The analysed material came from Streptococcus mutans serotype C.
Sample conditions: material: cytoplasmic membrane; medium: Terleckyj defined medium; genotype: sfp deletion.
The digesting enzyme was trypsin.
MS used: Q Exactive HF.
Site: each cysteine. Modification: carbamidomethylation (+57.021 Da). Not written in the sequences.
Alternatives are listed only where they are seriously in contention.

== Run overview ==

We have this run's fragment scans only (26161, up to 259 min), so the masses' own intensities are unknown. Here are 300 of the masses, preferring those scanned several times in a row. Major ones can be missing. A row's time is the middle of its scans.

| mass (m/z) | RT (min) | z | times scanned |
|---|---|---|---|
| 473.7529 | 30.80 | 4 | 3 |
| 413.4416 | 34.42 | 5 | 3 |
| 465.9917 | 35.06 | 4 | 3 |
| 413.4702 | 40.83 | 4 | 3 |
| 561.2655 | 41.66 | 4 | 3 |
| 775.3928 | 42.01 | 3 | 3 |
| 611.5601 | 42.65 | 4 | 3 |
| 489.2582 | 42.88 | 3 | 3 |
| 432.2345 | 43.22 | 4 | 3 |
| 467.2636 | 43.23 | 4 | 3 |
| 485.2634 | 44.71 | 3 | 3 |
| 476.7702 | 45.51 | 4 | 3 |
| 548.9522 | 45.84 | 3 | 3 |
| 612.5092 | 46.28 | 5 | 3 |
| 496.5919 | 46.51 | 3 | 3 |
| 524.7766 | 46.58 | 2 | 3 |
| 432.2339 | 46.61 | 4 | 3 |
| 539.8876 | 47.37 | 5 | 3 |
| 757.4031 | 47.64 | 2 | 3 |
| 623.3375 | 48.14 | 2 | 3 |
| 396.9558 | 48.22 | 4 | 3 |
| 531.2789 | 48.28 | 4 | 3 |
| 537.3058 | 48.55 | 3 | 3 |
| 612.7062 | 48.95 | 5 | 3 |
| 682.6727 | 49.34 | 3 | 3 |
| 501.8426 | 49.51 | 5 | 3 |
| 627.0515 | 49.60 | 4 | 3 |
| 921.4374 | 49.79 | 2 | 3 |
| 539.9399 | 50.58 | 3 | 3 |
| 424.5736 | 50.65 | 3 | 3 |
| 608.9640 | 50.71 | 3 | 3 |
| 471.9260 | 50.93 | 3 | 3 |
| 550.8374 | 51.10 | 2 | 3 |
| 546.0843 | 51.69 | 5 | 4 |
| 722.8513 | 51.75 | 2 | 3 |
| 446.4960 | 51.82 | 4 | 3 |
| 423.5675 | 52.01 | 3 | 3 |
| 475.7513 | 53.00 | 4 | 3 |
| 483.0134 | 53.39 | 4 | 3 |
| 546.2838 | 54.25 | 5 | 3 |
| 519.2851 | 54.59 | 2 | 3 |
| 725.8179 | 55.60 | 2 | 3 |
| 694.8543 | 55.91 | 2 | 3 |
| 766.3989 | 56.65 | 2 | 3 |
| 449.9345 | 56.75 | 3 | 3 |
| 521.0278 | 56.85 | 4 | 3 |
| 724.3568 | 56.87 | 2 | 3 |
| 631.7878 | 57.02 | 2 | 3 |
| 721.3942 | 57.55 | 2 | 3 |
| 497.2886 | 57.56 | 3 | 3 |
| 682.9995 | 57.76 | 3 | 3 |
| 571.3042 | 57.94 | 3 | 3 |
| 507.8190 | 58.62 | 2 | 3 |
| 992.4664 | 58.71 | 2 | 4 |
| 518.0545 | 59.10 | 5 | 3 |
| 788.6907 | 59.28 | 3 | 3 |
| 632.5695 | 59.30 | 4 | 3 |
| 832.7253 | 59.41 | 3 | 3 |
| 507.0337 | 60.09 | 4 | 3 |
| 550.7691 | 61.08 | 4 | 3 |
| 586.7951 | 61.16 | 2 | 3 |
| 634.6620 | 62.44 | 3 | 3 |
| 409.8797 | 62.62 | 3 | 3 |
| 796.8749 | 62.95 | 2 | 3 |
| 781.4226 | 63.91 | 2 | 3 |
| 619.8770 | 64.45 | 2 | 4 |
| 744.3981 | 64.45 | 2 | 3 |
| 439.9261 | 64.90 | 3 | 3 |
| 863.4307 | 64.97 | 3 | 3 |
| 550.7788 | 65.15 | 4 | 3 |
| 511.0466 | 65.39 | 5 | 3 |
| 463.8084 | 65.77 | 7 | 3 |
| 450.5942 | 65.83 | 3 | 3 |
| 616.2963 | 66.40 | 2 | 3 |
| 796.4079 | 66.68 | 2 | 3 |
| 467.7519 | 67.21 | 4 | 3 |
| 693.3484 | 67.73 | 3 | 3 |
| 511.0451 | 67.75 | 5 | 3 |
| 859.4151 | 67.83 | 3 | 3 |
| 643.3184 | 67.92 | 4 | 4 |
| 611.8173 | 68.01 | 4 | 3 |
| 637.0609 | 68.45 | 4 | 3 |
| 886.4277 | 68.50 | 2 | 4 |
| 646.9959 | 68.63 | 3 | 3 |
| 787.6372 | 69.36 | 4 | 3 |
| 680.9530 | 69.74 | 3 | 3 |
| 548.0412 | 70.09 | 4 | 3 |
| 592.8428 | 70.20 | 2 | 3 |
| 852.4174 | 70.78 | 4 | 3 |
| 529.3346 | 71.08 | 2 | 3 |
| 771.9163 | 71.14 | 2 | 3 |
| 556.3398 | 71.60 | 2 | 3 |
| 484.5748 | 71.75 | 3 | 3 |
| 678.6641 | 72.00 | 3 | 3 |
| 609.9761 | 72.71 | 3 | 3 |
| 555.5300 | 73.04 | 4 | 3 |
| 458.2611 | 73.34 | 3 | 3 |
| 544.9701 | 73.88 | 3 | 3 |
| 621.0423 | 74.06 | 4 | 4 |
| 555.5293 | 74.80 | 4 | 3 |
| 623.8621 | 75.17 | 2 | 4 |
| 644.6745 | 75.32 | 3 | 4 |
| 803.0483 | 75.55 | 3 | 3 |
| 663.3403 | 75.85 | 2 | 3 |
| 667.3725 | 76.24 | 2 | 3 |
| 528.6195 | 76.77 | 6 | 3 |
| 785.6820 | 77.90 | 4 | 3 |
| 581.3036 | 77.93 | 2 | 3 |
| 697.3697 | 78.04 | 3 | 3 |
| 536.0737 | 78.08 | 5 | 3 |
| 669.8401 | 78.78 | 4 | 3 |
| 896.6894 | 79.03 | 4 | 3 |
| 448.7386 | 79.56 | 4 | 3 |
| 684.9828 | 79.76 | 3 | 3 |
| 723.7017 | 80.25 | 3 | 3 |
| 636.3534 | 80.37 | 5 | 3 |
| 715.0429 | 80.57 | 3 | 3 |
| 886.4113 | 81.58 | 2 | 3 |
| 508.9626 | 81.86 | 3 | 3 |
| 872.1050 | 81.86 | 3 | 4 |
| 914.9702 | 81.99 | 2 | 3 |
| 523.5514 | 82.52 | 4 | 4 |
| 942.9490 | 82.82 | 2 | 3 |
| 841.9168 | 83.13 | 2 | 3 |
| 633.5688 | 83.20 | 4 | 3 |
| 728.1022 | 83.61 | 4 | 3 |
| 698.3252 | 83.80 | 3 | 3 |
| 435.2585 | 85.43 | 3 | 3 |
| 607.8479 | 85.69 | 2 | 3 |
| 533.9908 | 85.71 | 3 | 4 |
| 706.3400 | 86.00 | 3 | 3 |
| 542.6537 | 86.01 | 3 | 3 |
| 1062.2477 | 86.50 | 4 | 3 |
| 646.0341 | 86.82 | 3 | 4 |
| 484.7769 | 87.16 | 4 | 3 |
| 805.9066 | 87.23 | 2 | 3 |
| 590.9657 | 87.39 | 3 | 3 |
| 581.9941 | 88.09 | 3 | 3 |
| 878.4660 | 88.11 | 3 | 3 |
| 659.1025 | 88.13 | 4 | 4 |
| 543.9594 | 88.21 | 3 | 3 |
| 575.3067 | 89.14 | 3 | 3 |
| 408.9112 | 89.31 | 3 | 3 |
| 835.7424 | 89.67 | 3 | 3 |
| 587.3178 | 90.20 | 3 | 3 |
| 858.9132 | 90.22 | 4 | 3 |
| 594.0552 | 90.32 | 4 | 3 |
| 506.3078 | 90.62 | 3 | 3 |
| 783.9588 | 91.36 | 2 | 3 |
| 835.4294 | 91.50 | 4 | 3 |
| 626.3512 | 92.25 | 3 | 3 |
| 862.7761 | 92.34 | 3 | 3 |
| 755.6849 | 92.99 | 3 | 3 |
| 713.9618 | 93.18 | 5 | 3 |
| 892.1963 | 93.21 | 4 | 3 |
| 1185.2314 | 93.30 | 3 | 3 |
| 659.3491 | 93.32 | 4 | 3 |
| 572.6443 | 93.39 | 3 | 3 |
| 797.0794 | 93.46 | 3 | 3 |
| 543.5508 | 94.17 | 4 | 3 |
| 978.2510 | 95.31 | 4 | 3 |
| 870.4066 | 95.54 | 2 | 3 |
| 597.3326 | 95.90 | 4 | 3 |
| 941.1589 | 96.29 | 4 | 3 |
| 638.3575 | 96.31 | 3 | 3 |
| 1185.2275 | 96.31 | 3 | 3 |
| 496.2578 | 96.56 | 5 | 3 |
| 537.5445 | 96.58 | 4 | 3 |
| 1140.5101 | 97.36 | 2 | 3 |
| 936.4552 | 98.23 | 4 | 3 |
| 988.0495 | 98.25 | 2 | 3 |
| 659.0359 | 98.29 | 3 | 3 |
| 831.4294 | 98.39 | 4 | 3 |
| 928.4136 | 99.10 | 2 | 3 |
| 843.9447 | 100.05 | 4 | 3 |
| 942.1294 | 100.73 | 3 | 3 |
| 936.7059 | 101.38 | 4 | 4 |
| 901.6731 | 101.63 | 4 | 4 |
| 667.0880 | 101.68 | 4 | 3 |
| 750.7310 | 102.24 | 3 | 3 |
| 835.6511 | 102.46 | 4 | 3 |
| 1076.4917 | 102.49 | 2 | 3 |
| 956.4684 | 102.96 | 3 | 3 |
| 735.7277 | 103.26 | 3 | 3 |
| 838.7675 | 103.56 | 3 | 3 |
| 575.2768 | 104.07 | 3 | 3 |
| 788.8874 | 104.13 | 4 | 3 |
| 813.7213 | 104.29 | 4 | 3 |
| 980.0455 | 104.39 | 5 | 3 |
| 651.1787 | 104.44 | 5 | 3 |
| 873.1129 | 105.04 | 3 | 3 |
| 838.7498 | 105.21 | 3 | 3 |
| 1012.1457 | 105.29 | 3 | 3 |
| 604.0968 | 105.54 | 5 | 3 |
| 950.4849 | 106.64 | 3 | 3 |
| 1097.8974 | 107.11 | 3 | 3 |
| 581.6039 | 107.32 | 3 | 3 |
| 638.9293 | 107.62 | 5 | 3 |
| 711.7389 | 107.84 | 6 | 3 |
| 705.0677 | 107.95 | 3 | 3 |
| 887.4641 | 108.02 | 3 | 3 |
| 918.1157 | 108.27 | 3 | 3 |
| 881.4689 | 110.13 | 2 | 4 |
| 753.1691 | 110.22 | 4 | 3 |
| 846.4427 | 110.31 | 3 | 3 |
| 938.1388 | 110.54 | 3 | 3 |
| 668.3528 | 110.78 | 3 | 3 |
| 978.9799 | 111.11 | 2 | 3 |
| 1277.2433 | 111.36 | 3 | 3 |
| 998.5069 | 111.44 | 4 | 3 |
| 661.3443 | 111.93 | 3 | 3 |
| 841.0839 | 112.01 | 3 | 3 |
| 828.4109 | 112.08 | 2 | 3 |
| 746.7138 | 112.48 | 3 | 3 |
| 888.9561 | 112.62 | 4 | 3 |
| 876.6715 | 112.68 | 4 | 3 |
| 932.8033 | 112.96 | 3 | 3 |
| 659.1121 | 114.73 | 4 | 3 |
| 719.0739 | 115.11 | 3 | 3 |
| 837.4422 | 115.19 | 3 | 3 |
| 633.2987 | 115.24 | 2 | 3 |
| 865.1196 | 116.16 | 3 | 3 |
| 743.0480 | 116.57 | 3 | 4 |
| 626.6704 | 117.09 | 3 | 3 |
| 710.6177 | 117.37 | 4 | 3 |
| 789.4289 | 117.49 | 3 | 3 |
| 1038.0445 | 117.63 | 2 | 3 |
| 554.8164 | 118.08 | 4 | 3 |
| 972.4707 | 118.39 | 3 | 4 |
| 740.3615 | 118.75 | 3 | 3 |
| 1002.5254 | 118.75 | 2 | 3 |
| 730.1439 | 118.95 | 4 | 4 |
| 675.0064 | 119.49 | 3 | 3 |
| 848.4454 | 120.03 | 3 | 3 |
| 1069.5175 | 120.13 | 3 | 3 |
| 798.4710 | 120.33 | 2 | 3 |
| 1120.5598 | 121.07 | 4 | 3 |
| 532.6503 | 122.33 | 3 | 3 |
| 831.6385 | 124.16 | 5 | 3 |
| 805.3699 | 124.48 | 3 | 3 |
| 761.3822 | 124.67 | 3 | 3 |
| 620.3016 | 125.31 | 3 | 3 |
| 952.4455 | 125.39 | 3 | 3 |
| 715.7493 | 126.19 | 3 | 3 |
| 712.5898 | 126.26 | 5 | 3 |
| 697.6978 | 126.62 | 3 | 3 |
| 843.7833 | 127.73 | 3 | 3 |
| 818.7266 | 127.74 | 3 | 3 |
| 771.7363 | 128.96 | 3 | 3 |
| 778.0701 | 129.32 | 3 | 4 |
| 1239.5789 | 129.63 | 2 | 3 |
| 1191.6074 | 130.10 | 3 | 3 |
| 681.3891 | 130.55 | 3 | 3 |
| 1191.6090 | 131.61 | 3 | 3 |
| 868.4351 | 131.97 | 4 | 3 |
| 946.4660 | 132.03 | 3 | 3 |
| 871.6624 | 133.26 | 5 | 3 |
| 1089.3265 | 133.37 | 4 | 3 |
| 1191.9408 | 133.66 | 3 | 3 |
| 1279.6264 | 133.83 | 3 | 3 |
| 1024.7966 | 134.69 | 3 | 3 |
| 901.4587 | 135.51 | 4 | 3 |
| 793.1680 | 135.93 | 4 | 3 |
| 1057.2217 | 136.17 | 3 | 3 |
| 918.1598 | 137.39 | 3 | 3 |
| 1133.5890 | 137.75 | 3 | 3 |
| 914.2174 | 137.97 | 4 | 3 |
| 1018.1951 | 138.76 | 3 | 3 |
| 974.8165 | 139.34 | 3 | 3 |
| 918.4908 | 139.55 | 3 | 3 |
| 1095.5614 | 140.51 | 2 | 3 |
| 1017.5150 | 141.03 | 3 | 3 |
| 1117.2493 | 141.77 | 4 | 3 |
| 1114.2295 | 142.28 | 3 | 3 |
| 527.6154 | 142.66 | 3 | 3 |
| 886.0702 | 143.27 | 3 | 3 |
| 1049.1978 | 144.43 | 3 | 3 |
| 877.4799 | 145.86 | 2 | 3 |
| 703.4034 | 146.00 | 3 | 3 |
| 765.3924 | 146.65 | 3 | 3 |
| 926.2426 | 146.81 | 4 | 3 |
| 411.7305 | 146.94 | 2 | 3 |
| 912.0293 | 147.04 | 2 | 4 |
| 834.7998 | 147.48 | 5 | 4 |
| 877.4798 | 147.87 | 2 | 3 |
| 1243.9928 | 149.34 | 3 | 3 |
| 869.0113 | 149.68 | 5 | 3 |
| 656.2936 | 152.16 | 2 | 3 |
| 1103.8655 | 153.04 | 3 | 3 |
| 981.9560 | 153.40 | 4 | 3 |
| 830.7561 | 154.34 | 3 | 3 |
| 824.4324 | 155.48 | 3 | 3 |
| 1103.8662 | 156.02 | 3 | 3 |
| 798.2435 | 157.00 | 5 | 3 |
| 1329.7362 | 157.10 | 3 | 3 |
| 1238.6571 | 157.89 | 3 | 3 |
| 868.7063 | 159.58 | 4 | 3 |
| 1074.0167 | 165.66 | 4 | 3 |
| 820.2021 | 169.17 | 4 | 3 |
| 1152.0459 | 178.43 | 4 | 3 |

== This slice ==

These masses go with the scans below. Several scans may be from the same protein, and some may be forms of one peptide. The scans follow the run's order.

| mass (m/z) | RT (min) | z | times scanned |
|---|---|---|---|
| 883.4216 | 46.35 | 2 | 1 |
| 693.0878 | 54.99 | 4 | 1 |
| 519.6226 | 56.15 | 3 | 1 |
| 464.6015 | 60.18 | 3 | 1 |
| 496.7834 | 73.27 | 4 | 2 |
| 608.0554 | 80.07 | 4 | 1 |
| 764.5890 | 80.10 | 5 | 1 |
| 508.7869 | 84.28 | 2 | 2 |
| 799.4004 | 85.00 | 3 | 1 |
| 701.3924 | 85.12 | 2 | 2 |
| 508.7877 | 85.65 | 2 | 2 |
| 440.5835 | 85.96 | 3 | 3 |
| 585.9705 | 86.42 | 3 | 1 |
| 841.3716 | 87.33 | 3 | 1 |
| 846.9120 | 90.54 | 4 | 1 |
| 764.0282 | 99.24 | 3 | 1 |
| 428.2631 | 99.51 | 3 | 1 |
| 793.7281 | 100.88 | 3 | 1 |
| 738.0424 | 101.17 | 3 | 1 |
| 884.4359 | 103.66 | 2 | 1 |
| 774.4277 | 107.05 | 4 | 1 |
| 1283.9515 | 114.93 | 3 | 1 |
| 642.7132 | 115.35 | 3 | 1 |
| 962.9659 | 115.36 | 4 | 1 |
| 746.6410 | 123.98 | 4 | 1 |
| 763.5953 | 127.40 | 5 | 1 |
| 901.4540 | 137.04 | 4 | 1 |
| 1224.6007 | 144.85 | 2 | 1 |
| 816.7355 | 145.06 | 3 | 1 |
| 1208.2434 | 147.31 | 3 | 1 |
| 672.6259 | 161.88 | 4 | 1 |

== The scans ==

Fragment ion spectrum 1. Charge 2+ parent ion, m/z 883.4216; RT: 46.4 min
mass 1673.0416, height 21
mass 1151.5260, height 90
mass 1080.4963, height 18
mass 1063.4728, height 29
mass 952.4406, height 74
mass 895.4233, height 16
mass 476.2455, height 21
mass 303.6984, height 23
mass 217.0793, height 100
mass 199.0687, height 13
What each peak is:
mz,ion
476.2455,y5
895.4233,y9
952.4406,y10
1080.4963,y11
1151.5260,y12
1063.4728,y11-NH3
199.0687,int DT-H2O
217.0793,int DT
Plausible peptides:
#1 GLDTEVAQGGTNFSGGQK | probable, 90%

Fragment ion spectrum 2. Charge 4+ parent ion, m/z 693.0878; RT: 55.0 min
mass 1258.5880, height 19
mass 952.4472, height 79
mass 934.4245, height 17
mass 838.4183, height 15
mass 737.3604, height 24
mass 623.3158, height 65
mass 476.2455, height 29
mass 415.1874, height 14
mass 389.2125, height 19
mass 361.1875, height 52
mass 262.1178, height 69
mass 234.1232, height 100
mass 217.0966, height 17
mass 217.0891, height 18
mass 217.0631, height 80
What each peak is:
mz,ion
389.2125,y4
476.2455,y5
623.3158,y6
737.3604,y7
838.4183,y8
952.4472,y10
262.1178,b2
361.1875,b3
934.4245,y10-H2O
234.1232,a2
Plausible peptides:
#1 NFVEEKEKGLDTEVAQGGTNFSGGQK | probable, 90%

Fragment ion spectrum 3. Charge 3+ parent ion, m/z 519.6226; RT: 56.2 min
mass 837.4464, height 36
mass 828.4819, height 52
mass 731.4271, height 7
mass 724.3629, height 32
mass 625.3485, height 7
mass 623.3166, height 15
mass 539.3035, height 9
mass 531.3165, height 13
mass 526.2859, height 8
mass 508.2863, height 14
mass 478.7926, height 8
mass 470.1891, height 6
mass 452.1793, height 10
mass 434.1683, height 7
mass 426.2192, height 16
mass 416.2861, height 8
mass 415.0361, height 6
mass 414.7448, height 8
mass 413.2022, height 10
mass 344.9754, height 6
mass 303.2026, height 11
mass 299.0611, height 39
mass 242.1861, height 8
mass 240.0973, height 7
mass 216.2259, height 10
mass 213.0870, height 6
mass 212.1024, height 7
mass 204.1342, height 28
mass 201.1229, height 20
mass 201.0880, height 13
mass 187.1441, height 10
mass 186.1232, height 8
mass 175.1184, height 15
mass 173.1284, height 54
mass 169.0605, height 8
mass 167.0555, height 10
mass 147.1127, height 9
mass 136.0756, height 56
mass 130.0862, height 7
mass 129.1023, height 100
What each peak is:
mz,ion
147.1127,y1
204.1342,y2
303.2026,y3
416.2861,y4
531.3165,y5
731.4271,y7
828.4819,y8
414.7448,y8^2+
478.7926,y9^2+
129.1023,y1-H2O
130.0862,y1-NH3
186.1232,y2-H2O
169.0605,b2-H2O
240.0973,b3-H2O
470.1891,b5-H2O
413.2022,int PSLD
526.2859,int PSLDL
Plausible peptides:
#1 EGAETLKPSLDLVGK | confident, 99%

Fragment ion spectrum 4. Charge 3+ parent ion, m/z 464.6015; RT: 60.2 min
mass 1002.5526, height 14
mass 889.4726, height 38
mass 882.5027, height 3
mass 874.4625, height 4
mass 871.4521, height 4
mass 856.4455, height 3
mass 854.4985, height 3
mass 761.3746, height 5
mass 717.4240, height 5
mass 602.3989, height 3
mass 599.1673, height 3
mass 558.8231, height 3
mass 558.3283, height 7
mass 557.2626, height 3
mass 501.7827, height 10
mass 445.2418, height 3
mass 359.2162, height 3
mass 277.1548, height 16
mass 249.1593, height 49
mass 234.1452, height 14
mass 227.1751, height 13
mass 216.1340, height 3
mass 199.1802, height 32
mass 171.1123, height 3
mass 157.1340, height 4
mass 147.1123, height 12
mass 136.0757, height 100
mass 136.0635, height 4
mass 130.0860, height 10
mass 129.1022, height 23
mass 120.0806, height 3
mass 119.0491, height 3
What each peak is:
mz,ion
147.1123,y1
234.1452,y2
602.3989,y5
717.4240,y6
359.2162,y6^2+
889.4726,y8
445.2418,y8^2+
1002.5526,y9
501.7827,y9^2+
558.3283,y10^2+
277.1548,b2
129.1022,y1-H2O
130.0860,y1-NH3
216.1340,y2-H2O
249.1593,a2
171.1123,int LG
199.1802,int LL-CO
227.1751,int LL
136.0757,imm Y
Plausible peptides:
#1 YLLLGDDRIVSK | confident, 99%

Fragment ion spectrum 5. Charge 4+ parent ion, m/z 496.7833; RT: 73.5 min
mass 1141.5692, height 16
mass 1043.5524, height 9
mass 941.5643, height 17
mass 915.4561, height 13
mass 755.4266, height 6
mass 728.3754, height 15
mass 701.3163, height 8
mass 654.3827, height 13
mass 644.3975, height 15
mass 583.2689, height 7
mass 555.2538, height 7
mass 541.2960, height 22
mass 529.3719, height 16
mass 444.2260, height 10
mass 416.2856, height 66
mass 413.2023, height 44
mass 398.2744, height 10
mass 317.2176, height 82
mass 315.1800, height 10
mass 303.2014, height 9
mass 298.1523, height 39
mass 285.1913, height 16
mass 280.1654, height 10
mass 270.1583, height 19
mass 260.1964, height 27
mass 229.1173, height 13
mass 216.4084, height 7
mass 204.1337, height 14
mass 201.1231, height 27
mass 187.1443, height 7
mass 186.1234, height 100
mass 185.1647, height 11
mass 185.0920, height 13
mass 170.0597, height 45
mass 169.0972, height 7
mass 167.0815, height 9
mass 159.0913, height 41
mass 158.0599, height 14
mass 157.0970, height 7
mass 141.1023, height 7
What each peak is:
mz,ion
260.1964,y2
317.2176,y3
416.2856,y4
529.3719,y5
644.3975,y6
941.5643,y9
315.1800,b2
444.2260,b3
701.3163,b6
915.4561,b8
1043.5524,b9
728.3754,b13^2+
398.2744,y4-H2O
298.1523,b2-NH3
555.2538,b5-NH3
157.0970,int VG
167.0815,int PS-H2O
185.0920,int PS
186.1234,int GK
201.1231,int SL
229.1173,int LD
285.1913,int VGK
413.2023,int PSLD
159.0913,imm W
Plausible peptides:
#1 WKEGAETLKPSLDLVGKI | confident, 99%

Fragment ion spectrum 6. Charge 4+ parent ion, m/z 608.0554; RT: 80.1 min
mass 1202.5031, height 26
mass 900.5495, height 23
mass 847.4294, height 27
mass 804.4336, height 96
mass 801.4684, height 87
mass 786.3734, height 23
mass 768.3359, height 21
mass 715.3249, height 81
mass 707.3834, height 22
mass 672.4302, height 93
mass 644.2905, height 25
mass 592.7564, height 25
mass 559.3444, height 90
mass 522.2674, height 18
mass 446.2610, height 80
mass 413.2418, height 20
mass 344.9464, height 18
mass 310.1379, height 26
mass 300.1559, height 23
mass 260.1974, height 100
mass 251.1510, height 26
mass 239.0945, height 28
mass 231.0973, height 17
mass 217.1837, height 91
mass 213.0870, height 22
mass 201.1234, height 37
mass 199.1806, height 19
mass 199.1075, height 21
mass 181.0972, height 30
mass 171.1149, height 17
What each peak is:
mz,ion
260.1974,y2
446.2610,y4
559.3444,y5
672.4302,y6
801.4684,y7
900.5495,y8
707.3834,y13^2+
644.2905,b5
715.3249,b6
786.3734,b7
1202.5031,b11
592.7564,b11-H2O^2+
171.1149,int PT-CO
181.0972,int PT-H2O
199.1075,int PT
213.0870,int DP
231.0973,int TE
300.1559,int LAD
413.2418,int LLAD
Plausible peptides:
#1 KQEEEAATEADPTEVELLADIK | confident, 99%

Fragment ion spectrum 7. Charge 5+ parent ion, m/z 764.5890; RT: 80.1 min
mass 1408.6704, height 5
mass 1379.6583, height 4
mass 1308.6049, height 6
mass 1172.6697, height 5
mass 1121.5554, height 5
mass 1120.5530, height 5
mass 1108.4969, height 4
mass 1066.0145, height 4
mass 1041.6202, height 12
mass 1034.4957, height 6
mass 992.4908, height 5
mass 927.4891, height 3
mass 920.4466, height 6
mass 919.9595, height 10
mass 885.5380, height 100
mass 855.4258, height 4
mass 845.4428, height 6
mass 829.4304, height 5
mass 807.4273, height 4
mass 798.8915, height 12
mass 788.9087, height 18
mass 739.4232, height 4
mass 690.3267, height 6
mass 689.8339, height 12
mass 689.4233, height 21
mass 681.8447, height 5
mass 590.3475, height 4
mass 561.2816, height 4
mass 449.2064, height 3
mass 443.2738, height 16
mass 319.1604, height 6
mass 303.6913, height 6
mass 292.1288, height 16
What each peak is:
mz,ion
319.1604,y3
561.2816,y5
690.3267,y6
1034.4957,y9
681.8447,y12^2+
798.8915,y14^2+
855.4258,y15^2+
919.9595,y16^2+
788.9087,b15^2+
845.4428,b16^2+
Plausible peptides:
#1 VVGQGTHKELLANNDIYQEIAYSQLSKEELEN[+0.9840]GK | probable, 85%

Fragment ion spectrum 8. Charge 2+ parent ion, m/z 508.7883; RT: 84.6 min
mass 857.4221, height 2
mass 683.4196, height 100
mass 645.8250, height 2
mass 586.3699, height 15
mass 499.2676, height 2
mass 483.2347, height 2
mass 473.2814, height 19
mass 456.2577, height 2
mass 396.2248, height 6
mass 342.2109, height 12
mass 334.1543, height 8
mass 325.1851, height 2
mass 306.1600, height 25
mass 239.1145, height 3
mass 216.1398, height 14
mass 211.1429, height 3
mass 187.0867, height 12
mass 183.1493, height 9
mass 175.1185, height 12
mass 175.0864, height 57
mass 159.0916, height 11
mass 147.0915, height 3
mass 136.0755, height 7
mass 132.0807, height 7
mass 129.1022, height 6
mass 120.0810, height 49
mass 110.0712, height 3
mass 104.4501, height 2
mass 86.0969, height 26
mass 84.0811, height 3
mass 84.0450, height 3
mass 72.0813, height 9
What each peak is:
mz,ion
175.1185,y1
473.2814,y4
586.3699,y5
683.4196,y6
342.2109,y6^2+
334.1543,b2
456.2577,y4-NH3
306.1600,a2
183.1493,int PL-CO
211.1429,int PL
325.1851,int PLN
396.2248,int PLNA
86.0969,imm L/I
120.0810,imm F
159.0916,imm W
Plausible peptides:
#1 FWPLNAIR | confident, 99%

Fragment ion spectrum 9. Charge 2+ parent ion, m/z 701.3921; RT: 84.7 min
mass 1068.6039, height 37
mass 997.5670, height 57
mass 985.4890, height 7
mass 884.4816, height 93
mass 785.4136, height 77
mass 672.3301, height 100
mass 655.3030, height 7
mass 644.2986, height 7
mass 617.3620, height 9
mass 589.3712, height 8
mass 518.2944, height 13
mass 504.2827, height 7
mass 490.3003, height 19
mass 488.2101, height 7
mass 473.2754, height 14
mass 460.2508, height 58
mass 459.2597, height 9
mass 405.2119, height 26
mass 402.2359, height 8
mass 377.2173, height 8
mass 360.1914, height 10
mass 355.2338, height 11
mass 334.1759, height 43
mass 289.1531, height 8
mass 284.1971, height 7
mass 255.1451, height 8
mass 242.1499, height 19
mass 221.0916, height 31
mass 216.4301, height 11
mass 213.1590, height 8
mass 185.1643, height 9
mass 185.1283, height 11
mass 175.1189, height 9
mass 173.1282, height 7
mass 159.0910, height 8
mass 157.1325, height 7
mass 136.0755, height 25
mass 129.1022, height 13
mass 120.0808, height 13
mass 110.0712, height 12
What each peak is:
mz,ion
175.1189,y1
460.2508,y4
672.3301,y6
785.4136,y7
884.4816,y8
997.5670,y9
1068.6039,y10
221.0916,b2
334.1759,b3
405.2119,b4
518.2944,b5
617.3620,b6
255.1451,y2-NH3
655.3030,y6-NH3
377.2173,a4
490.3003,a5
589.3712,a6
157.1325,int LA-CO
185.1283,int LA
185.1643,int LV-CO
213.1590,int LV
242.1499,int GLA
284.1971,int ALV
355.2338,int GLAL
136.0755,imm Y
Plausible peptides:
#1 YGLALVIPDTSPR | confident, 99%

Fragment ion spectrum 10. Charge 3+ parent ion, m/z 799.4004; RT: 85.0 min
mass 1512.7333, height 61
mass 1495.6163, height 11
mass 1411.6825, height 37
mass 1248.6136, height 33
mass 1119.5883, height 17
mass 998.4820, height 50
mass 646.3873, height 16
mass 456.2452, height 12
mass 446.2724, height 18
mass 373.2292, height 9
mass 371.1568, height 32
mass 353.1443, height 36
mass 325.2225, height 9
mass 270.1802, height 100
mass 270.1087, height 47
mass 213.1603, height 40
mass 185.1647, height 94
What each peak is:
mz,ion
446.2724,y4
646.3873,y6
1119.5883,y10
1248.6136,y11
1411.6825,y12
1512.7333,y13
998.4820,y18^2+
213.1603,b2
270.1802,b3
185.1647,a2
270.1087,int PGD
371.1568,int PGDT
Plausible peptides:
#1 VIGMPGDTITYENDMLSINGKK | probable, 90%

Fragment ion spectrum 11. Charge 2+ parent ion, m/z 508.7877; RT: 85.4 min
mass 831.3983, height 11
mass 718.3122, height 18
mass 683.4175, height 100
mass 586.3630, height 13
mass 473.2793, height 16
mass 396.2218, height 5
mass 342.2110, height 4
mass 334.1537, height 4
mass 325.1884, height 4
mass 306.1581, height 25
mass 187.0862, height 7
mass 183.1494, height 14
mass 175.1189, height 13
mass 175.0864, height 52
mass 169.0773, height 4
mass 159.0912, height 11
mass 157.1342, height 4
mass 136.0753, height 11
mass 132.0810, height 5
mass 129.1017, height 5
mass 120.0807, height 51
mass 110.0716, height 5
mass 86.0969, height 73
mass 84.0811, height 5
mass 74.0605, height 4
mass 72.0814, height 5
Same precursor as scan 8. The peaks in common include that scan's b2, y1, y4, y5, y6 and y6^2+.
What each peak is:
mz,ion
175.1189,y1
473.2793,y4
586.3630,y5
683.4175,y6
342.2110,y6^2+
334.1537,b2
306.1581,a2
396.2218,int PLNA
86.0969,imm L/I
120.0807,imm F
159.0912,imm W
Plausible peptides:
#1 FWPLNAIR | confident, 99%

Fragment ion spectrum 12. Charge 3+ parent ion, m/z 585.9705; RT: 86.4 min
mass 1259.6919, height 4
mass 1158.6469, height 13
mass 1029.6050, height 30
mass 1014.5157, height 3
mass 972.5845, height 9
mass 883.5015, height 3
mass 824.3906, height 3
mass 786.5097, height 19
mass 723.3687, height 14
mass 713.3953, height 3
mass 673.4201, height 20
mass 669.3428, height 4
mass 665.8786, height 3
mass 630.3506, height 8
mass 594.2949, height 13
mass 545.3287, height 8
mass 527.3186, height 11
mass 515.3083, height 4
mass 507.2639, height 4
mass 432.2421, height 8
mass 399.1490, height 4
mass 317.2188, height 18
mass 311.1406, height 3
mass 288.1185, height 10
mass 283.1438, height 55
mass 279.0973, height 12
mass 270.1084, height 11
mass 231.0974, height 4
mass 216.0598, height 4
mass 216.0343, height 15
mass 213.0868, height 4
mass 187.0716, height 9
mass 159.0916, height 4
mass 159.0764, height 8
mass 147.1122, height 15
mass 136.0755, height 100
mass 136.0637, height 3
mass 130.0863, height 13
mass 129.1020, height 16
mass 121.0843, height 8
What each peak is:
mz,ion
147.1122,y1
317.2188,y3
432.2421,y4
545.3287,y5
673.4201,y6
786.5097,y7
972.5845,y8
1029.6050,y9
515.3083,y9^2+
1158.6469,y10
1259.6919,y11
630.3506,y11^2+
665.8786,y12^2+
311.1406,b2
129.1020,y1-H2O
130.0863,y1-NH3
527.3186,y5-H2O
283.1438,a2
159.0764,int DA-CO
187.0716,int DA
213.0868,int TE-H2O
231.0974,int TE
270.1084,int DAT-H2O
279.0973,int YD
288.1185,int DAT
136.0755,imm Y
159.0916,imm W
Plausible peptides:
#1 FYDATEGWIKIDGIK | confident, 99%

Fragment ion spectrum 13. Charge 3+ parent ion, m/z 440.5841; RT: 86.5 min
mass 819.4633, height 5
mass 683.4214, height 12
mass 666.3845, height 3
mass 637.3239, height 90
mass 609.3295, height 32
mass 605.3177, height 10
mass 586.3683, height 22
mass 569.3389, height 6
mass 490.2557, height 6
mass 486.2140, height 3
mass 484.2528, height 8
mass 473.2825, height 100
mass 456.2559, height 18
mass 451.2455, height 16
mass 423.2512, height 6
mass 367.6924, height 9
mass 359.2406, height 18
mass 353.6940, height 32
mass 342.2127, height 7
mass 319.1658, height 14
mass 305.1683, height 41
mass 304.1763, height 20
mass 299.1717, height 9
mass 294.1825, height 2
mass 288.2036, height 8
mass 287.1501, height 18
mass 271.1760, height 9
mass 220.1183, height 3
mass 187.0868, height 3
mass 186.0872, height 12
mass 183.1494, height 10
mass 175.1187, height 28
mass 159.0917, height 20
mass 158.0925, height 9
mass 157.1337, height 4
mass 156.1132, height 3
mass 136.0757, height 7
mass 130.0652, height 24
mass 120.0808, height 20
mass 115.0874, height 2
Against scan 8, this peptide measures about 303.17 Da heavier. The peaks in common include scan 8's y1, y4, y5, y6 and y6^2+. Shifted by that mass: that scan's b2 to 637.3239 (b4 here).
What each peak is:
mz,ion
175.1187,y1
288.2036,y2
359.2406,y3
473.2825,y4
586.3683,y5
683.4214,y6
342.2127,y6^2+
304.1763,b2
451.2455,b3
637.3239,b4
319.1658,b4^2+
367.6924,b5^2+
158.0925,y1-NH3
271.1760,y2-NH3
456.2559,y4-NH3
569.3389,y5-NH3
287.1501,b2-NH3
423.2512,a3
609.3295,a4
186.0872,int NA
299.1717,int LNA
490.2557,int RFW
120.0808,imm F
159.0917,imm W
Plausible peptides:
#1 FRFWPLNAIR | confident, 99%

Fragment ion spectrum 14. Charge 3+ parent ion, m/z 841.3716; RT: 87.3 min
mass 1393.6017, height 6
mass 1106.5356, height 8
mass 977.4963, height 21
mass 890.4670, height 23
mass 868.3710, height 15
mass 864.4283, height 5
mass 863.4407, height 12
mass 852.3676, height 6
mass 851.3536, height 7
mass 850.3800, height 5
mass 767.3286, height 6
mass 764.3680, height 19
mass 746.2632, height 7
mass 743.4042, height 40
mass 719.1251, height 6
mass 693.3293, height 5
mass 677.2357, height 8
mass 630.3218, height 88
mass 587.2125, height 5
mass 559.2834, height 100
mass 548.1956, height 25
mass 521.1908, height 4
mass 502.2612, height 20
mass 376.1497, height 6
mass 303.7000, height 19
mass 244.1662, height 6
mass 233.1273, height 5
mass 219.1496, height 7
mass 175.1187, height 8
What each peak is: no assignments
Plausible peptides: no reliable match
A peptide near this m/z would explain some peaks: FVQDNYTPYDGDESFLAGPTER, charge 3, m/z 841.04; its peaks: y1 175.1187, y4 502.2612, y5 559.2834, y6 630.3218, y7 743.4042, y8 890.4670

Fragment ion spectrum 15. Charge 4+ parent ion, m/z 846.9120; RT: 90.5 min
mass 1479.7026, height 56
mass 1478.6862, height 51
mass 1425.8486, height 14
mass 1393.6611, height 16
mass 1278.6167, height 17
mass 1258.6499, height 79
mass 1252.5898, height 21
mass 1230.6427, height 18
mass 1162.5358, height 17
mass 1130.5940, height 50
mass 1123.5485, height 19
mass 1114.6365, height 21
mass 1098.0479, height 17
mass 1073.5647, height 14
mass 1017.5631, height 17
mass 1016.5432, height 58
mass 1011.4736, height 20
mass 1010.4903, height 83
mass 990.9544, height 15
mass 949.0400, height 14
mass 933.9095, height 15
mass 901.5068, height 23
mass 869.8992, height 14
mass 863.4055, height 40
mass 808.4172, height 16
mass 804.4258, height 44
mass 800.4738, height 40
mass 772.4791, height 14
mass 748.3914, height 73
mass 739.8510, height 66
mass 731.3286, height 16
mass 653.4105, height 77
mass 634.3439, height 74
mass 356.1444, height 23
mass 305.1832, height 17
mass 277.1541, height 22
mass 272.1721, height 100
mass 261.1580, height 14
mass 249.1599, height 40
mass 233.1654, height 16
What each peak is:
mz,ion
272.1721,y2
634.3439,y5
748.3914,y6
863.4055,y7
1010.4903,y8
1123.5485,y9
1252.5898,y10
1478.6862,y12
739.8510,y12^2+
933.9095,y16^2+
653.4105,b6
800.4738,b7
901.5068,b8
1016.5432,b9
1073.5647,b10
1130.5940,b11
1258.6499,b12
731.3286,y12-NH3^2+
1479.7026,b27-H2O^2+
772.4791,a7
233.1654,int IF-CO
261.1580,int IF
356.1444,int PEE
Plausible peptides:
#1 VANRVIFTDGGQFLEDGSPEEIFDNPQHPR | confident, 99%

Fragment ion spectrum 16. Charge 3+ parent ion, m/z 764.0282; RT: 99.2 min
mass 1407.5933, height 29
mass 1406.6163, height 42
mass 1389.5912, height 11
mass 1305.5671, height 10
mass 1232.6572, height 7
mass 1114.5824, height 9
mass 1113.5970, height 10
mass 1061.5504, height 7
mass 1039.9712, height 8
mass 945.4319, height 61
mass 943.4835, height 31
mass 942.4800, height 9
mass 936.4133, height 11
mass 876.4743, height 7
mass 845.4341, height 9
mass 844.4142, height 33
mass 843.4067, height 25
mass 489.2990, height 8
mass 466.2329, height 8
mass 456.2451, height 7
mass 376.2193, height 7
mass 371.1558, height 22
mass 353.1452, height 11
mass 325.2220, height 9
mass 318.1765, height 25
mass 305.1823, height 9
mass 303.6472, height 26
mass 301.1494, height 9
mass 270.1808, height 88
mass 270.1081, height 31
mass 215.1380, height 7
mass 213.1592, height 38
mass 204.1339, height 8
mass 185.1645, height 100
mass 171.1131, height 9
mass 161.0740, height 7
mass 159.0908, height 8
What each peak is:
mz,ion
204.1339,y2
318.1765,y3
1305.5671,y11
1406.6163,y12
945.4319,y17^2+
213.1592,b2
270.1808,b3
301.1494,y3-NH3
1389.5912,y12-NH3
185.1645,a2
171.1131,int IG
215.1380,int TI
270.1081,int PGD
371.1558,int PGDT
Plausible peptides:
#1 VIGMPGDTITYENDMLSINGK with a sodium ion in place of a proton (+21.982 Da) (unlocalised) | possible, 40%

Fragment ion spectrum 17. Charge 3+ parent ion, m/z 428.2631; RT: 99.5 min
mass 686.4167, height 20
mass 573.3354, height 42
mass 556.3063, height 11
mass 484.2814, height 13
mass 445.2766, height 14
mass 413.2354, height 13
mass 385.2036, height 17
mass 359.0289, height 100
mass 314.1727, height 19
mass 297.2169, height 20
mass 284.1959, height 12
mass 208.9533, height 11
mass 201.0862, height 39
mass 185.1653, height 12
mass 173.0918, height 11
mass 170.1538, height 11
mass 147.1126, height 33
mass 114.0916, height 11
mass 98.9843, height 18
What each peak is:
mz,ion
147.1126,y1
445.2766,y4
573.3354,y5
686.4167,y6
201.0862,b2
314.1727,b3
413.2354,b4
484.2814,b5
556.3063,y5-NH3
173.0918,a2
284.1959,int LVA
Plausible peptides:
#1 AELVALIQNAIK | confident, 99%

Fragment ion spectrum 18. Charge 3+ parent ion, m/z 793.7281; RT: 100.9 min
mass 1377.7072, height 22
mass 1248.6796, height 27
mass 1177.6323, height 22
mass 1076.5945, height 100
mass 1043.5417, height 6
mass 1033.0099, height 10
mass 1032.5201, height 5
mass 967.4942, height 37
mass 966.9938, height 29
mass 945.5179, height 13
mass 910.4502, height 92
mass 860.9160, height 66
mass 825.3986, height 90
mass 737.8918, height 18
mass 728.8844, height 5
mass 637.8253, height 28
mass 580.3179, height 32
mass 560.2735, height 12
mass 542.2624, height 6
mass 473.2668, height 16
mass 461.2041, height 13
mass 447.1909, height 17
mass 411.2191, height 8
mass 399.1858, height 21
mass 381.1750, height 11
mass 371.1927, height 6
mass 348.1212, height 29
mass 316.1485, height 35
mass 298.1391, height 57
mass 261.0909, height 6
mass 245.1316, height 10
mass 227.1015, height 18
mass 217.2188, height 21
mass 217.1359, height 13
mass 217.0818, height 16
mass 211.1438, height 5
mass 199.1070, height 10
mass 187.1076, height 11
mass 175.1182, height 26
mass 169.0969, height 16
What each peak is:
mz,ion
175.1182,y1
945.5179,y8
473.2668,y8^2+
580.3179,y10^2+
637.8253,y11^2+
825.3986,y14^2+
860.9160,y15^2+
910.4502,y16^2+
966.9938,y17^2+
1032.5201,y18^2+
187.1076,b2
316.1485,b3
447.1909,b4
560.2735,b5
169.0969,b2-H2O
298.1391,b3-H2O
542.2624,b5-H2O
217.0818,int SE
217.1359,int MI-CO
245.1316,int MI
261.0909,int EM
348.1212,int SEM
461.2041,int SEMI
967.4942,y17^2+ iso1
Plausible peptides:
#1 VSEMIVAPYDDVDALREMAVR | confident, 99%

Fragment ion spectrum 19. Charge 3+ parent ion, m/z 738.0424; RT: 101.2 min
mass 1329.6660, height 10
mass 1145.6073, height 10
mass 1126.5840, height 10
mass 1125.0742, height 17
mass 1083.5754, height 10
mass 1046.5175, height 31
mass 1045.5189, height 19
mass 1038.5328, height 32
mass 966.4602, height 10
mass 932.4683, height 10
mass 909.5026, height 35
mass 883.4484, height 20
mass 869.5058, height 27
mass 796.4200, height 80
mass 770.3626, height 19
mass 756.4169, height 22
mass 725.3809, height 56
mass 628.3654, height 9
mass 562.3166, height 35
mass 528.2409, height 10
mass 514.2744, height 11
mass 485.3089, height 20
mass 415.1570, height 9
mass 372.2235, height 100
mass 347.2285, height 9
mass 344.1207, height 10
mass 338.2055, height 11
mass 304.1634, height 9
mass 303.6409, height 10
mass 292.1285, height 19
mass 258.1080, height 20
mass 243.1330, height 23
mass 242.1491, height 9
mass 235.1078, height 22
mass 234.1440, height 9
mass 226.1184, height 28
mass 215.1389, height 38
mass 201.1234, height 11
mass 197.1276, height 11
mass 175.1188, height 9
What each peak is:
mz,ion
234.1440,y2
347.2285,y3
562.3166,y5
725.3809,y6
796.4200,y7
909.5026,y8
1038.5328,y9
1329.6660,y11
243.1330,b2
770.3626,b7
883.4484,b8
1046.5175,b9
338.2055,b3-H2O
215.1389,a2
201.1234,int LS
235.1078,int AY
242.1491,int QL
258.1080,int QE
292.1285,int YQ
344.1207,int NND
415.1570,int ANND
Plausible peptides:
#1 ELLANNDIYQEIAYSQLSK | confident, 99%

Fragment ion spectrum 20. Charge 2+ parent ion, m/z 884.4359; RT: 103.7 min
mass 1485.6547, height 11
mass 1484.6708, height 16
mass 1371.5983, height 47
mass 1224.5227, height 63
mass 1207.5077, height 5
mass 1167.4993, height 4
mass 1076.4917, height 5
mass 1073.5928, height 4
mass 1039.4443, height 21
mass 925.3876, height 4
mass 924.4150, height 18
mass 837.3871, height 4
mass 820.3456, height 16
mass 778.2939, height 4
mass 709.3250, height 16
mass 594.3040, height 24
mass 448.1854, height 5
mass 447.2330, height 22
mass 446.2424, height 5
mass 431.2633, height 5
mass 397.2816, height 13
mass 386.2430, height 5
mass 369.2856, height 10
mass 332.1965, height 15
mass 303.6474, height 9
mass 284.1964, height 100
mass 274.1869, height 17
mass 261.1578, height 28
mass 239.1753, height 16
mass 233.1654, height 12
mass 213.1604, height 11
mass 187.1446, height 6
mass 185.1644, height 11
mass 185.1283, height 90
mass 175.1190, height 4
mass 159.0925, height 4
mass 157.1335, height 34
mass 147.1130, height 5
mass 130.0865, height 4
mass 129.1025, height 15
What each peak is:
mz,ion
147.1130,y1
261.1578,y2
447.2330,y3
594.3040,y4
709.3250,y5
837.3871,y6
924.4150,y7
1039.4443,y8
1167.4993,y9
1224.5227,y10
1371.5983,y11
1484.6708,y12
185.1283,b2
284.1964,b3
397.2816,b4
129.1025,y1-H2O
130.0865,y1-NH3
1207.5077,y10-NH3
157.1335,a2
369.2856,a4
185.1644,int LV-CO
213.1604,int LV
446.2424,int LFGQ
159.0925,imm W
Plausible peptides:
#1 ALVLFGQDSQDFWNK | confident, 99%

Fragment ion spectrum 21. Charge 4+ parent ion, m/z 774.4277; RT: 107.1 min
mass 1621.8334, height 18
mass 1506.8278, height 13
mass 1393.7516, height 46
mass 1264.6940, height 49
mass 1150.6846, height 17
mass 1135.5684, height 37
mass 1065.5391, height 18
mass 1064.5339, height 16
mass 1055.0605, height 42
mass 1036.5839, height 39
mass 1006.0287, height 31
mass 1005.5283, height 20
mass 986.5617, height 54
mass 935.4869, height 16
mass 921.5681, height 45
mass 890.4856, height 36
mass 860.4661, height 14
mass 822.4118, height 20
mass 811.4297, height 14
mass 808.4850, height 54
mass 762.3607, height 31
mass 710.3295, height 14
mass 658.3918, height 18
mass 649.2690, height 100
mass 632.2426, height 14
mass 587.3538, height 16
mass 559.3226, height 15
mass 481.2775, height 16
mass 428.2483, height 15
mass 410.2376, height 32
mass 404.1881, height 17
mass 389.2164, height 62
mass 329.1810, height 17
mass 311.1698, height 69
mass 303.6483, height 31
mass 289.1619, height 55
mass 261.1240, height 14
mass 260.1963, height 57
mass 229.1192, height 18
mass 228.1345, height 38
What each peak is:
mz,ion
260.1963,y2
808.4850,y7
921.5681,y8
1036.5839,y9
1264.6940,y11
1393.7516,y12
1506.8278,y13
1621.8334,y14
811.4297,y14^2+
1005.5283,y18^2+
1055.0605,y19^2+
228.1345,b3
329.1810,b4
428.2483,b5
986.5617,b10
311.1698,b4-H2O
410.2376,b5-H2O
481.2775,b6-H2O
1135.5684,b22-NH3^2+
389.2164,int PYK
587.3538,int PYKVV
1006.0287,y18^2+ iso1
Plausible peptides:
#1 AGVTVAPYKVVTSSLDLEDLDLGKTYVLK | probable, 90%

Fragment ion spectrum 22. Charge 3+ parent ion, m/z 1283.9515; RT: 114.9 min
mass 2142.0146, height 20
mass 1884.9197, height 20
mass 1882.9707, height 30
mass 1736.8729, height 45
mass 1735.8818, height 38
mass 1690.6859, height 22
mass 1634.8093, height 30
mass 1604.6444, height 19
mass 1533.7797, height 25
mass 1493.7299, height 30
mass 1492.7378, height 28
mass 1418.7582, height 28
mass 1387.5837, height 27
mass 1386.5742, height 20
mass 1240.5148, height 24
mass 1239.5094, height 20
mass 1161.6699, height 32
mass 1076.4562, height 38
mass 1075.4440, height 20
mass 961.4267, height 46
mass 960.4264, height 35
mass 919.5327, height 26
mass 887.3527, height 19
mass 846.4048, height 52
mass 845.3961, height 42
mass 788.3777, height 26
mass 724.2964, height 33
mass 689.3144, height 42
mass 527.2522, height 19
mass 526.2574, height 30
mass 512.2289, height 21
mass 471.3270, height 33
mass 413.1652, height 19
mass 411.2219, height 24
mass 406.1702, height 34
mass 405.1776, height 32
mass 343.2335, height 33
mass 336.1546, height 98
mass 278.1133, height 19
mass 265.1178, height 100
What each peak is:
mz,ion
343.2335,y3
471.3270,y4
1161.6699,y11
1418.7582,y13
1533.7797,y14
1735.8818,y16
1882.9707,y17
265.1178,b2
336.1546,b3
724.2964,b6-NH3
887.3527,b7-NH3
405.1776,int FQE
406.1702,int YNQ
1736.8729,y16 iso1
Plausible peptides:
#1 TYAYNQYFQELASQSTAFTTDEQGNASFTIKVPK selected as M+1 | likely, 80%

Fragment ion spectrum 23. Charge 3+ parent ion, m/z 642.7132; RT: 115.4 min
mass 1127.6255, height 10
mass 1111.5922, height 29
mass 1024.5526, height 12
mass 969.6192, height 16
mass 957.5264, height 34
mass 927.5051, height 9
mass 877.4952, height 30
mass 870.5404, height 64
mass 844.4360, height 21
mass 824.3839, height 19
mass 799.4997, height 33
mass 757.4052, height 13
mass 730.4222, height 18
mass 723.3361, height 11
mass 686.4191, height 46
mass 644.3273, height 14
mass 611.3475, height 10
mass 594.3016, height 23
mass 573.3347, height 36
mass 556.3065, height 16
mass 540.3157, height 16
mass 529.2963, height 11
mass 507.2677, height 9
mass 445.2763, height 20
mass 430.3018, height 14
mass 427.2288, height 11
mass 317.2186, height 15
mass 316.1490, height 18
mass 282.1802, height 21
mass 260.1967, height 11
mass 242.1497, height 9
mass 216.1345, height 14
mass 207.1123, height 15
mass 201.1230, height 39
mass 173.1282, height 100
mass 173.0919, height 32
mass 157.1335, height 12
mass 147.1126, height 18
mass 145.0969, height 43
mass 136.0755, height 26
Compared with scan 17, this peptide measures about 643.35 Da heavier. Recurring here: that scan's y1, y4, y5 and y6. Moved by the same mass: that scan's b2 to 844.4360 (b8 here), b3 to 957.5264 (b9 here), b5 to 1127.6255 (b11 here).
What each peak is:
mz,ion
147.1126,y1
260.1967,y2
445.2763,y4
573.3347,y5
686.4191,y6
799.4997,y7
870.5404,y8
201.1230,b2
316.1490,b3
844.4360,b8
957.5264,b9
1127.6255,b11
556.3065,y5-NH3
173.1282,a2
216.1345,int SK
242.1497,int IQ
427.2288,int IQNA
Plausible peptides:
#1 TVDLSKAELVALIQNAIK | confident, 99%
Looks chimeric with: GNPTLEVEVYTESGAFGR, charge 3, m/z 642.64; its peaks: y5 507.2677, y6 594.3016, y7 723.3361, y8 824.3839

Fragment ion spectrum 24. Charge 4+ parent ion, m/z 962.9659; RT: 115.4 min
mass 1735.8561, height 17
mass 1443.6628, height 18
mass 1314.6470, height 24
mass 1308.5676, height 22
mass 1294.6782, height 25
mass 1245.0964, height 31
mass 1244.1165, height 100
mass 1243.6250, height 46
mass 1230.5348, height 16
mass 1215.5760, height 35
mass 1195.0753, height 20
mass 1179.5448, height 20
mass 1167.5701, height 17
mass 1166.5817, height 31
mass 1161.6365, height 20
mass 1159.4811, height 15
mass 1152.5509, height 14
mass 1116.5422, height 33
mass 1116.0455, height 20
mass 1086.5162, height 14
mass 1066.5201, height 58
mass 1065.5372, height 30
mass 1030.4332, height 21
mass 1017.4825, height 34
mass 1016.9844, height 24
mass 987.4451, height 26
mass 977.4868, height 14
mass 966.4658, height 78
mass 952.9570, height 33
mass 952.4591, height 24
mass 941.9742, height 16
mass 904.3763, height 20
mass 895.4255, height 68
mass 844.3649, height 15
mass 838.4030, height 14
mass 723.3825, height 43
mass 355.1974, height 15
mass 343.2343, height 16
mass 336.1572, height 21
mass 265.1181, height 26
What each peak is:
mz,ion
343.2343,y3
1735.8561,y16
941.9742,y17^2+
977.4868,y18^2+
265.1181,b2
336.1572,b3
904.3763,b7
1308.5676,b10
Plausible peptides:
#1 TYAYNQYFQELASQSTAFTTDEQGNASFTIKVPK | possible, 60%

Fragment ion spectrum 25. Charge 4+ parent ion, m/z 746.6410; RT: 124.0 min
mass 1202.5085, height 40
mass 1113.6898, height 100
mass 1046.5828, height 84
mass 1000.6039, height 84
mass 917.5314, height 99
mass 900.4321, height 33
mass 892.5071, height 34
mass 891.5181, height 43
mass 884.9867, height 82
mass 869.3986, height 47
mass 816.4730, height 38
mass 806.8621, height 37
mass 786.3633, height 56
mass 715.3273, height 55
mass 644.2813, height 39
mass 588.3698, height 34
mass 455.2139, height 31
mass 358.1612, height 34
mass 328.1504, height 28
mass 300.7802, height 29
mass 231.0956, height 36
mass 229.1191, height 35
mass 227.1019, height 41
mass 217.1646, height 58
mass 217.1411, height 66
Compared with scan 6, this peptide measures about 554.34 Da heavier. Shared peaks include that scan's b6, b7 and b11. Shifted by that mass: scan 6's y4 to 1000.6039 (y9 here), y5 to 1113.6898 (y10 here).
What each peak is:
mz,ion
1000.6039,y9
1113.6898,y10
891.5181,y16^2+
715.3273,b6
786.3633,b7
1202.5085,b11
869.3986,b8-H2O
328.1504,int PTE
358.1612,int EVE
Plausible peptides:
#1 KQEEEAATEADPTEVELLADIKALLEK | possible, 60%

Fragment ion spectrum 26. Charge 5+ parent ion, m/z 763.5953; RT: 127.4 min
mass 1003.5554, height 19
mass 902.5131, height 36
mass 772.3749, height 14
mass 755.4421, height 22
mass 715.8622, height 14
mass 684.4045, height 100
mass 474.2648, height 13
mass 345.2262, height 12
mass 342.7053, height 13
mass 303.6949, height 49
What each peak is:
mz,ion
345.2262,y3
474.2648,y4
684.4045,y6
342.7053,y6^2+
755.4421,y7
902.5131,y8
1003.5554,y9
772.3749,b7
715.8622,b12^2+
Plausible peptides:
#1 ARENIGMVFQHFNLFPHMTVLDNVTFAPIELGR | probable, 90%

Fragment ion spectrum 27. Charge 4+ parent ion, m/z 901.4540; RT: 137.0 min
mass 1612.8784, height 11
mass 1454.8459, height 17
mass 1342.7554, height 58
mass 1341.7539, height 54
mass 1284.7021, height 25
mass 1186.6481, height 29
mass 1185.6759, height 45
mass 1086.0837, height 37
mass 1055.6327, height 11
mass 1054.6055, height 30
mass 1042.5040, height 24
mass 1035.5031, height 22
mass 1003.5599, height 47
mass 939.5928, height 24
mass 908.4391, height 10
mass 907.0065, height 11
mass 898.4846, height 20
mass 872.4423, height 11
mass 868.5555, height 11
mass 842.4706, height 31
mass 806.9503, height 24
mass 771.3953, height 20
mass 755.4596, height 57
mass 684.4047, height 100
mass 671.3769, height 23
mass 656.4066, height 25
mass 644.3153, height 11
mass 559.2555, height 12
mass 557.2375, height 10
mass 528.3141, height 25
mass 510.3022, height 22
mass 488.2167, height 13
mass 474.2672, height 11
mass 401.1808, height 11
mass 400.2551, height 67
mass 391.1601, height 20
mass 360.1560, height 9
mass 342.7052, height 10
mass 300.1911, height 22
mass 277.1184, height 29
What each peak is:
mz,ion
400.2551,y4
528.3141,y5
656.4066,y6
868.5555,y8
939.5928,y9
1054.6055,y10
1185.6759,y11
1341.7539,y13
671.3769,y13^2+
1454.8459,y14
1612.8784,y16
806.9503,y16^2+
842.4706,y17^2+
1086.0837,y21^2+
300.1911,b3
277.1184,int FE
360.1560,int PDF
391.1601,int FEN
1342.7554,y13 iso1
Plausible peptides:
#1 TVVWNGPMGVFENPDFQAGTIGVMDAIVKQPGVK selected as M+1 | probable, 90%

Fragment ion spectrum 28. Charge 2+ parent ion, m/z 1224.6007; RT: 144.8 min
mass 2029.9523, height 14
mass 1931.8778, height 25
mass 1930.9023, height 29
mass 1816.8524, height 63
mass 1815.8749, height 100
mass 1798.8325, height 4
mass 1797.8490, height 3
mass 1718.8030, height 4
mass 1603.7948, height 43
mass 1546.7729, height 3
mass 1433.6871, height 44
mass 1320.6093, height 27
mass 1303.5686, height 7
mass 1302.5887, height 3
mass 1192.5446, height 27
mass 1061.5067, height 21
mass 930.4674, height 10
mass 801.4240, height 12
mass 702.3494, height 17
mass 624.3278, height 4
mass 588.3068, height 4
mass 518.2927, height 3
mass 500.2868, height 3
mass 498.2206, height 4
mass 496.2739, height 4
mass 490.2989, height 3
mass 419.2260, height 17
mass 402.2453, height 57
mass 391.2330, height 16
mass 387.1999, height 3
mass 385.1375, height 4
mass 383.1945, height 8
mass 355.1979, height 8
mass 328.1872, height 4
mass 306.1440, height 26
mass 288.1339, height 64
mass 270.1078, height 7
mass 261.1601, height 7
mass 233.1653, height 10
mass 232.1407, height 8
What each peak is:
mz,ion
232.1407,y2
402.2453,y4
588.3068,y6
702.3494,y7
801.4240,y8
930.4674,y9
1061.5067,y10
1192.5446,y11
1320.6093,y12
1433.6871,y13
1546.7729,y14
1603.7948,y15
1718.8030,y16
1815.8749,y17
1930.9023,y18
2029.9523,y19
306.1440,b3
419.2260,b4
518.2927,b5
1302.5887,y12-H2O
1303.5686,y12-NH3
1797.8490,y17-H2O
1798.8325,y17-NH3
288.1339,b3-H2O
500.2868,b5-H2O
391.2330,a4
490.2989,a5
233.1653,int FI-CO
261.1601,int FI
270.1078,int PDG
328.1872,int IVD
383.1945,int PDGI
385.1375,int DPDG
496.2739,int PDGII
Plausible peptides:
#1 GTFIVDPDGIIQMMEVNADGIGR | confident, 99%

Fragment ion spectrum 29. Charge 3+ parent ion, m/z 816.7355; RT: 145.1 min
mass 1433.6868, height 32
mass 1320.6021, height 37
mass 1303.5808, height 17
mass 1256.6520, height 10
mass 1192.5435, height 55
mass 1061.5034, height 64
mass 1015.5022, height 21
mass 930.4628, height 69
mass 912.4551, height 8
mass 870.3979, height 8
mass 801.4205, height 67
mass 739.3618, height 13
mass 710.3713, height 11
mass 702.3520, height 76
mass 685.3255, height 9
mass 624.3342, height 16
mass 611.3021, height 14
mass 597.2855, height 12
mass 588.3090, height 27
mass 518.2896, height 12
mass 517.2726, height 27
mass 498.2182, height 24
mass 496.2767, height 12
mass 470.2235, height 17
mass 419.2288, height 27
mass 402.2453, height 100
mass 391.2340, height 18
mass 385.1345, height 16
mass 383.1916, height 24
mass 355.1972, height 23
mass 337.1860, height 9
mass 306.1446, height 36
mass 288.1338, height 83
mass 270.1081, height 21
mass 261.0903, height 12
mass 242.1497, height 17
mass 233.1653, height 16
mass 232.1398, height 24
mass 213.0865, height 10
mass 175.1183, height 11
The same neutral mass as scan 28, at another charge and at about the same time. The peaks in common include that scan's y6, y7, y8, y9, y10, y11, y12 and y13.
What each peak is:
mz,ion
175.1183,y1
232.1398,y2
402.2453,y4
517.2726,y5
588.3090,y6
702.3520,y7
801.4205,y8
930.4628,y9
1061.5034,y10
1192.5435,y11
1320.6021,y12
1433.6868,y13
306.1446,b3
419.2288,b4
1015.5022,b10
1256.6520,b12
685.3255,y7-NH3
912.4551,y9-H2O
1303.5808,y12-NH3
288.1338,b3-H2O
391.2340,a4
213.0865,int DP
242.1497,int IQ
261.0903,int ME
270.1081,int PDG
383.1916,int PDGI
385.1345,int DPDG
496.2767,int PDGII
624.3342,int PDGIIQ
Plausible peptides:
#1 GTFIVDPDGIIQMMEVNADGIGR | confident, 99%

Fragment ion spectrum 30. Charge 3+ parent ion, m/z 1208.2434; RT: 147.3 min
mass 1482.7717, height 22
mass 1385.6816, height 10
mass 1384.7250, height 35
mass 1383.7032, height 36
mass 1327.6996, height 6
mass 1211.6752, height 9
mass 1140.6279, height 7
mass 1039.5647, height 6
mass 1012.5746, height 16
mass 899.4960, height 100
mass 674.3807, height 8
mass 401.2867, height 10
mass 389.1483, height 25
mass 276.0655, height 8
What each peak is:
mz,ion
401.2867,y3
674.3807,y6
899.4960,y8
1012.5746,y9
1140.6279,y10
1211.6752,y11
1383.7032,y13
1482.7717,y14
276.0655,b2
389.1483,b3
Plausible peptides:
#1 CDLLTYEFENVDADGLDAVVGDAQLPQGTDLLR | probable, 90%

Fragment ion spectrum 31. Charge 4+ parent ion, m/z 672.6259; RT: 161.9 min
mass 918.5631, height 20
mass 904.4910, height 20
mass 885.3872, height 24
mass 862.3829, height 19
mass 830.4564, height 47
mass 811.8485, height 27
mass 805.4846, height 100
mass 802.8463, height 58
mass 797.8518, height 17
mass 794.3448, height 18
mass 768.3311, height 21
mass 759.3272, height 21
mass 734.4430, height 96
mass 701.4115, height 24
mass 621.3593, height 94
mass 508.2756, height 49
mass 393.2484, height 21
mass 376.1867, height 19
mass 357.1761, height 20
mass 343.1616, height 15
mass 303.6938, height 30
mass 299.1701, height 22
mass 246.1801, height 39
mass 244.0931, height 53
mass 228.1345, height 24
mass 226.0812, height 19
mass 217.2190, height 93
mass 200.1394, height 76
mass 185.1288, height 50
What each peak is: no assignments
Plausible peptides: unknown

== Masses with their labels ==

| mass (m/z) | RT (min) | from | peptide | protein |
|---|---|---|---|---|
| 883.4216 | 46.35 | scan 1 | GLDTEVAQGGTNFSGGQK | ABC transporter, ATP-binding protein (Q8DUK5) |
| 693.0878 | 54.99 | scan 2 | NFVEEKEKGLDTEVAQGGTNFSGGQK | ABC transporter, ATP-binding protein (Q8DUK5) |
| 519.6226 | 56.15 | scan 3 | EGAETLKPSLDLVGK | ahpC |
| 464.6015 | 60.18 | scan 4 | YLLLGDDRIVSK | lepB |
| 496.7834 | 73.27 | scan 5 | WKEGAETLKPSLDLVGKI | ahpC |
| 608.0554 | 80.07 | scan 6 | KQEEEAATEADPTEVELLADIK | mscL |
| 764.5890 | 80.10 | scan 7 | VVGQGTHKELLANNDIYQEIAYSQLSKEELEN[+0.9840]GK | ABC transporter, ATP-binding protein (Q8DUK5) |
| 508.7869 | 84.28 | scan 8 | FWPLNAIR | lepB |
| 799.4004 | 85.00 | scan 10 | VIGMPGDTITYENDMLSINGKK | lepB |
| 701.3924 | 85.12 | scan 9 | YGLALVIPDTSPR | fghA |
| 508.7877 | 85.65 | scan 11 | FWPLNAIR | lepB |
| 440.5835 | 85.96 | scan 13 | FRFWPLNAIR | lepB |
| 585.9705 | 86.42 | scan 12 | FYDATEGWIKIDGIK | ABC transporter, ATP-binding protein (Q8DUK5) |
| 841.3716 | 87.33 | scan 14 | unlabelled | - |
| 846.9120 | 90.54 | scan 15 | VANRVIFTDGGQFLEDGSPEEIFDNPQHPR | Amino acid ABC transporter ATP-binding protein (A0AAX1K593) |
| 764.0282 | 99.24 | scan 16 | VIGMPGDTITYENDMLSINGK + a sodium ion in place of a proton (+21.982 Da) (site open) (only a guess) | lepB, if the peptide is right |
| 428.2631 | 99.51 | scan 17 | AELVALIQNAIK | Nitroreductase domain-containing protein (Q8DW21) |
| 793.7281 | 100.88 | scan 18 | VSEMIVAPYDDVDALREMAVR | purK |
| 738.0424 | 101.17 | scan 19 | ELLANNDIYQEIAYSQLSK | ABC transporter, ATP-binding protein (Q8DUK5) |
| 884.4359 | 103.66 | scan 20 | ALVLFGQDSQDFWNK | Nitroreductase domain-containing protein (Q8DW21) |
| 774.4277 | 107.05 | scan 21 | AGVTVAPYKVVTSSLDLEDLDLGKTYVLK | purK |
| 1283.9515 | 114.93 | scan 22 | TYAYNQYFQELASQSTAFTTDEQGNASFTIKVPK selected as M+1 (uncertain) | lepB, if the peptide is right |
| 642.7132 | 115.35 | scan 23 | TVDLSKAELVALIQNAIK | Nitroreductase domain-containing protein (Q8DW21) |
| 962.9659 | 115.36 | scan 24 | TYAYNQYFQELASQSTAFTTDEQGNASFTIKVPK (uncertain) | lepB, if the peptide is right |
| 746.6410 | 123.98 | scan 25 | KQEEEAATEADPTEVELLADIKALLEK (uncertain) | mscL, if the peptide is right |
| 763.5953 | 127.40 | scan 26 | ARENIGMVFQHFNLFPHMTVLDNVTFAPIELGR | Amino acid ABC transporter ATP-binding protein (A0AAX1K593) |
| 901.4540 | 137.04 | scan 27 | TVVWNGPMGVFENPDFQAGTIGVMDAIVKQPGVK selected as M+1 | pgk |
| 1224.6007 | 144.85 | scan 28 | GTFIVDPDGIIQMMEVNADGIGR | ahpC |
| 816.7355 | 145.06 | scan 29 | GTFIVDPDGIIQMMEVNADGIGR | ahpC |
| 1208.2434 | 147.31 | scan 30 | CDLLTYEFENVDADGLDAVVGDAQLPQGTDLLR | purK |
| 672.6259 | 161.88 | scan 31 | unlabelled | - |

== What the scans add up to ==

- Scans 1, 2, 7, 12 and 19: 5 peptides of ABC transporter, ATP-binding protein (SMU_922, Q8DUK5). These scans cover residues 401-415, 472-497 and 567-600 of its 600 residues.
- Scans 3, 5, 28 and 29: 3 peptides of Alkyl hydroperoxide reductase C (ahpC, O66265). These scans cover residues 120-142 and 169-186 of its 186 residues.
- Scans 4, 8, 10, 11 and 13: 4 peptides of Signal peptidase I (lepB, A0AAX1K2A8). These scans cover residues 73-94, 151-162 and 181-190 of its 195 residues. Scans 16, 22 and 24 may belong here too.
- Scans 15 and 26: 2 peptides of Amino acid ABC transporter ATP-binding protein (IGS65_004090, A0AAX1K593). These scans cover residues 79-111 and 206-235 of its 246 residues.
- Scans 17, 20 and 23: 3 peptides of Nitroreductase domain-containing protein (SMU_260, Q8DW21). These scans cover residues 20-37 and 50-64 of its 200 residues.
- Scans 18, 21 and 30: 3 peptides of N5-carboxyaminoimidazole ribonucleotide synthase (purK, Q8DWJ4). These scans cover residues 44-97 and 113-141 of its 363 residues.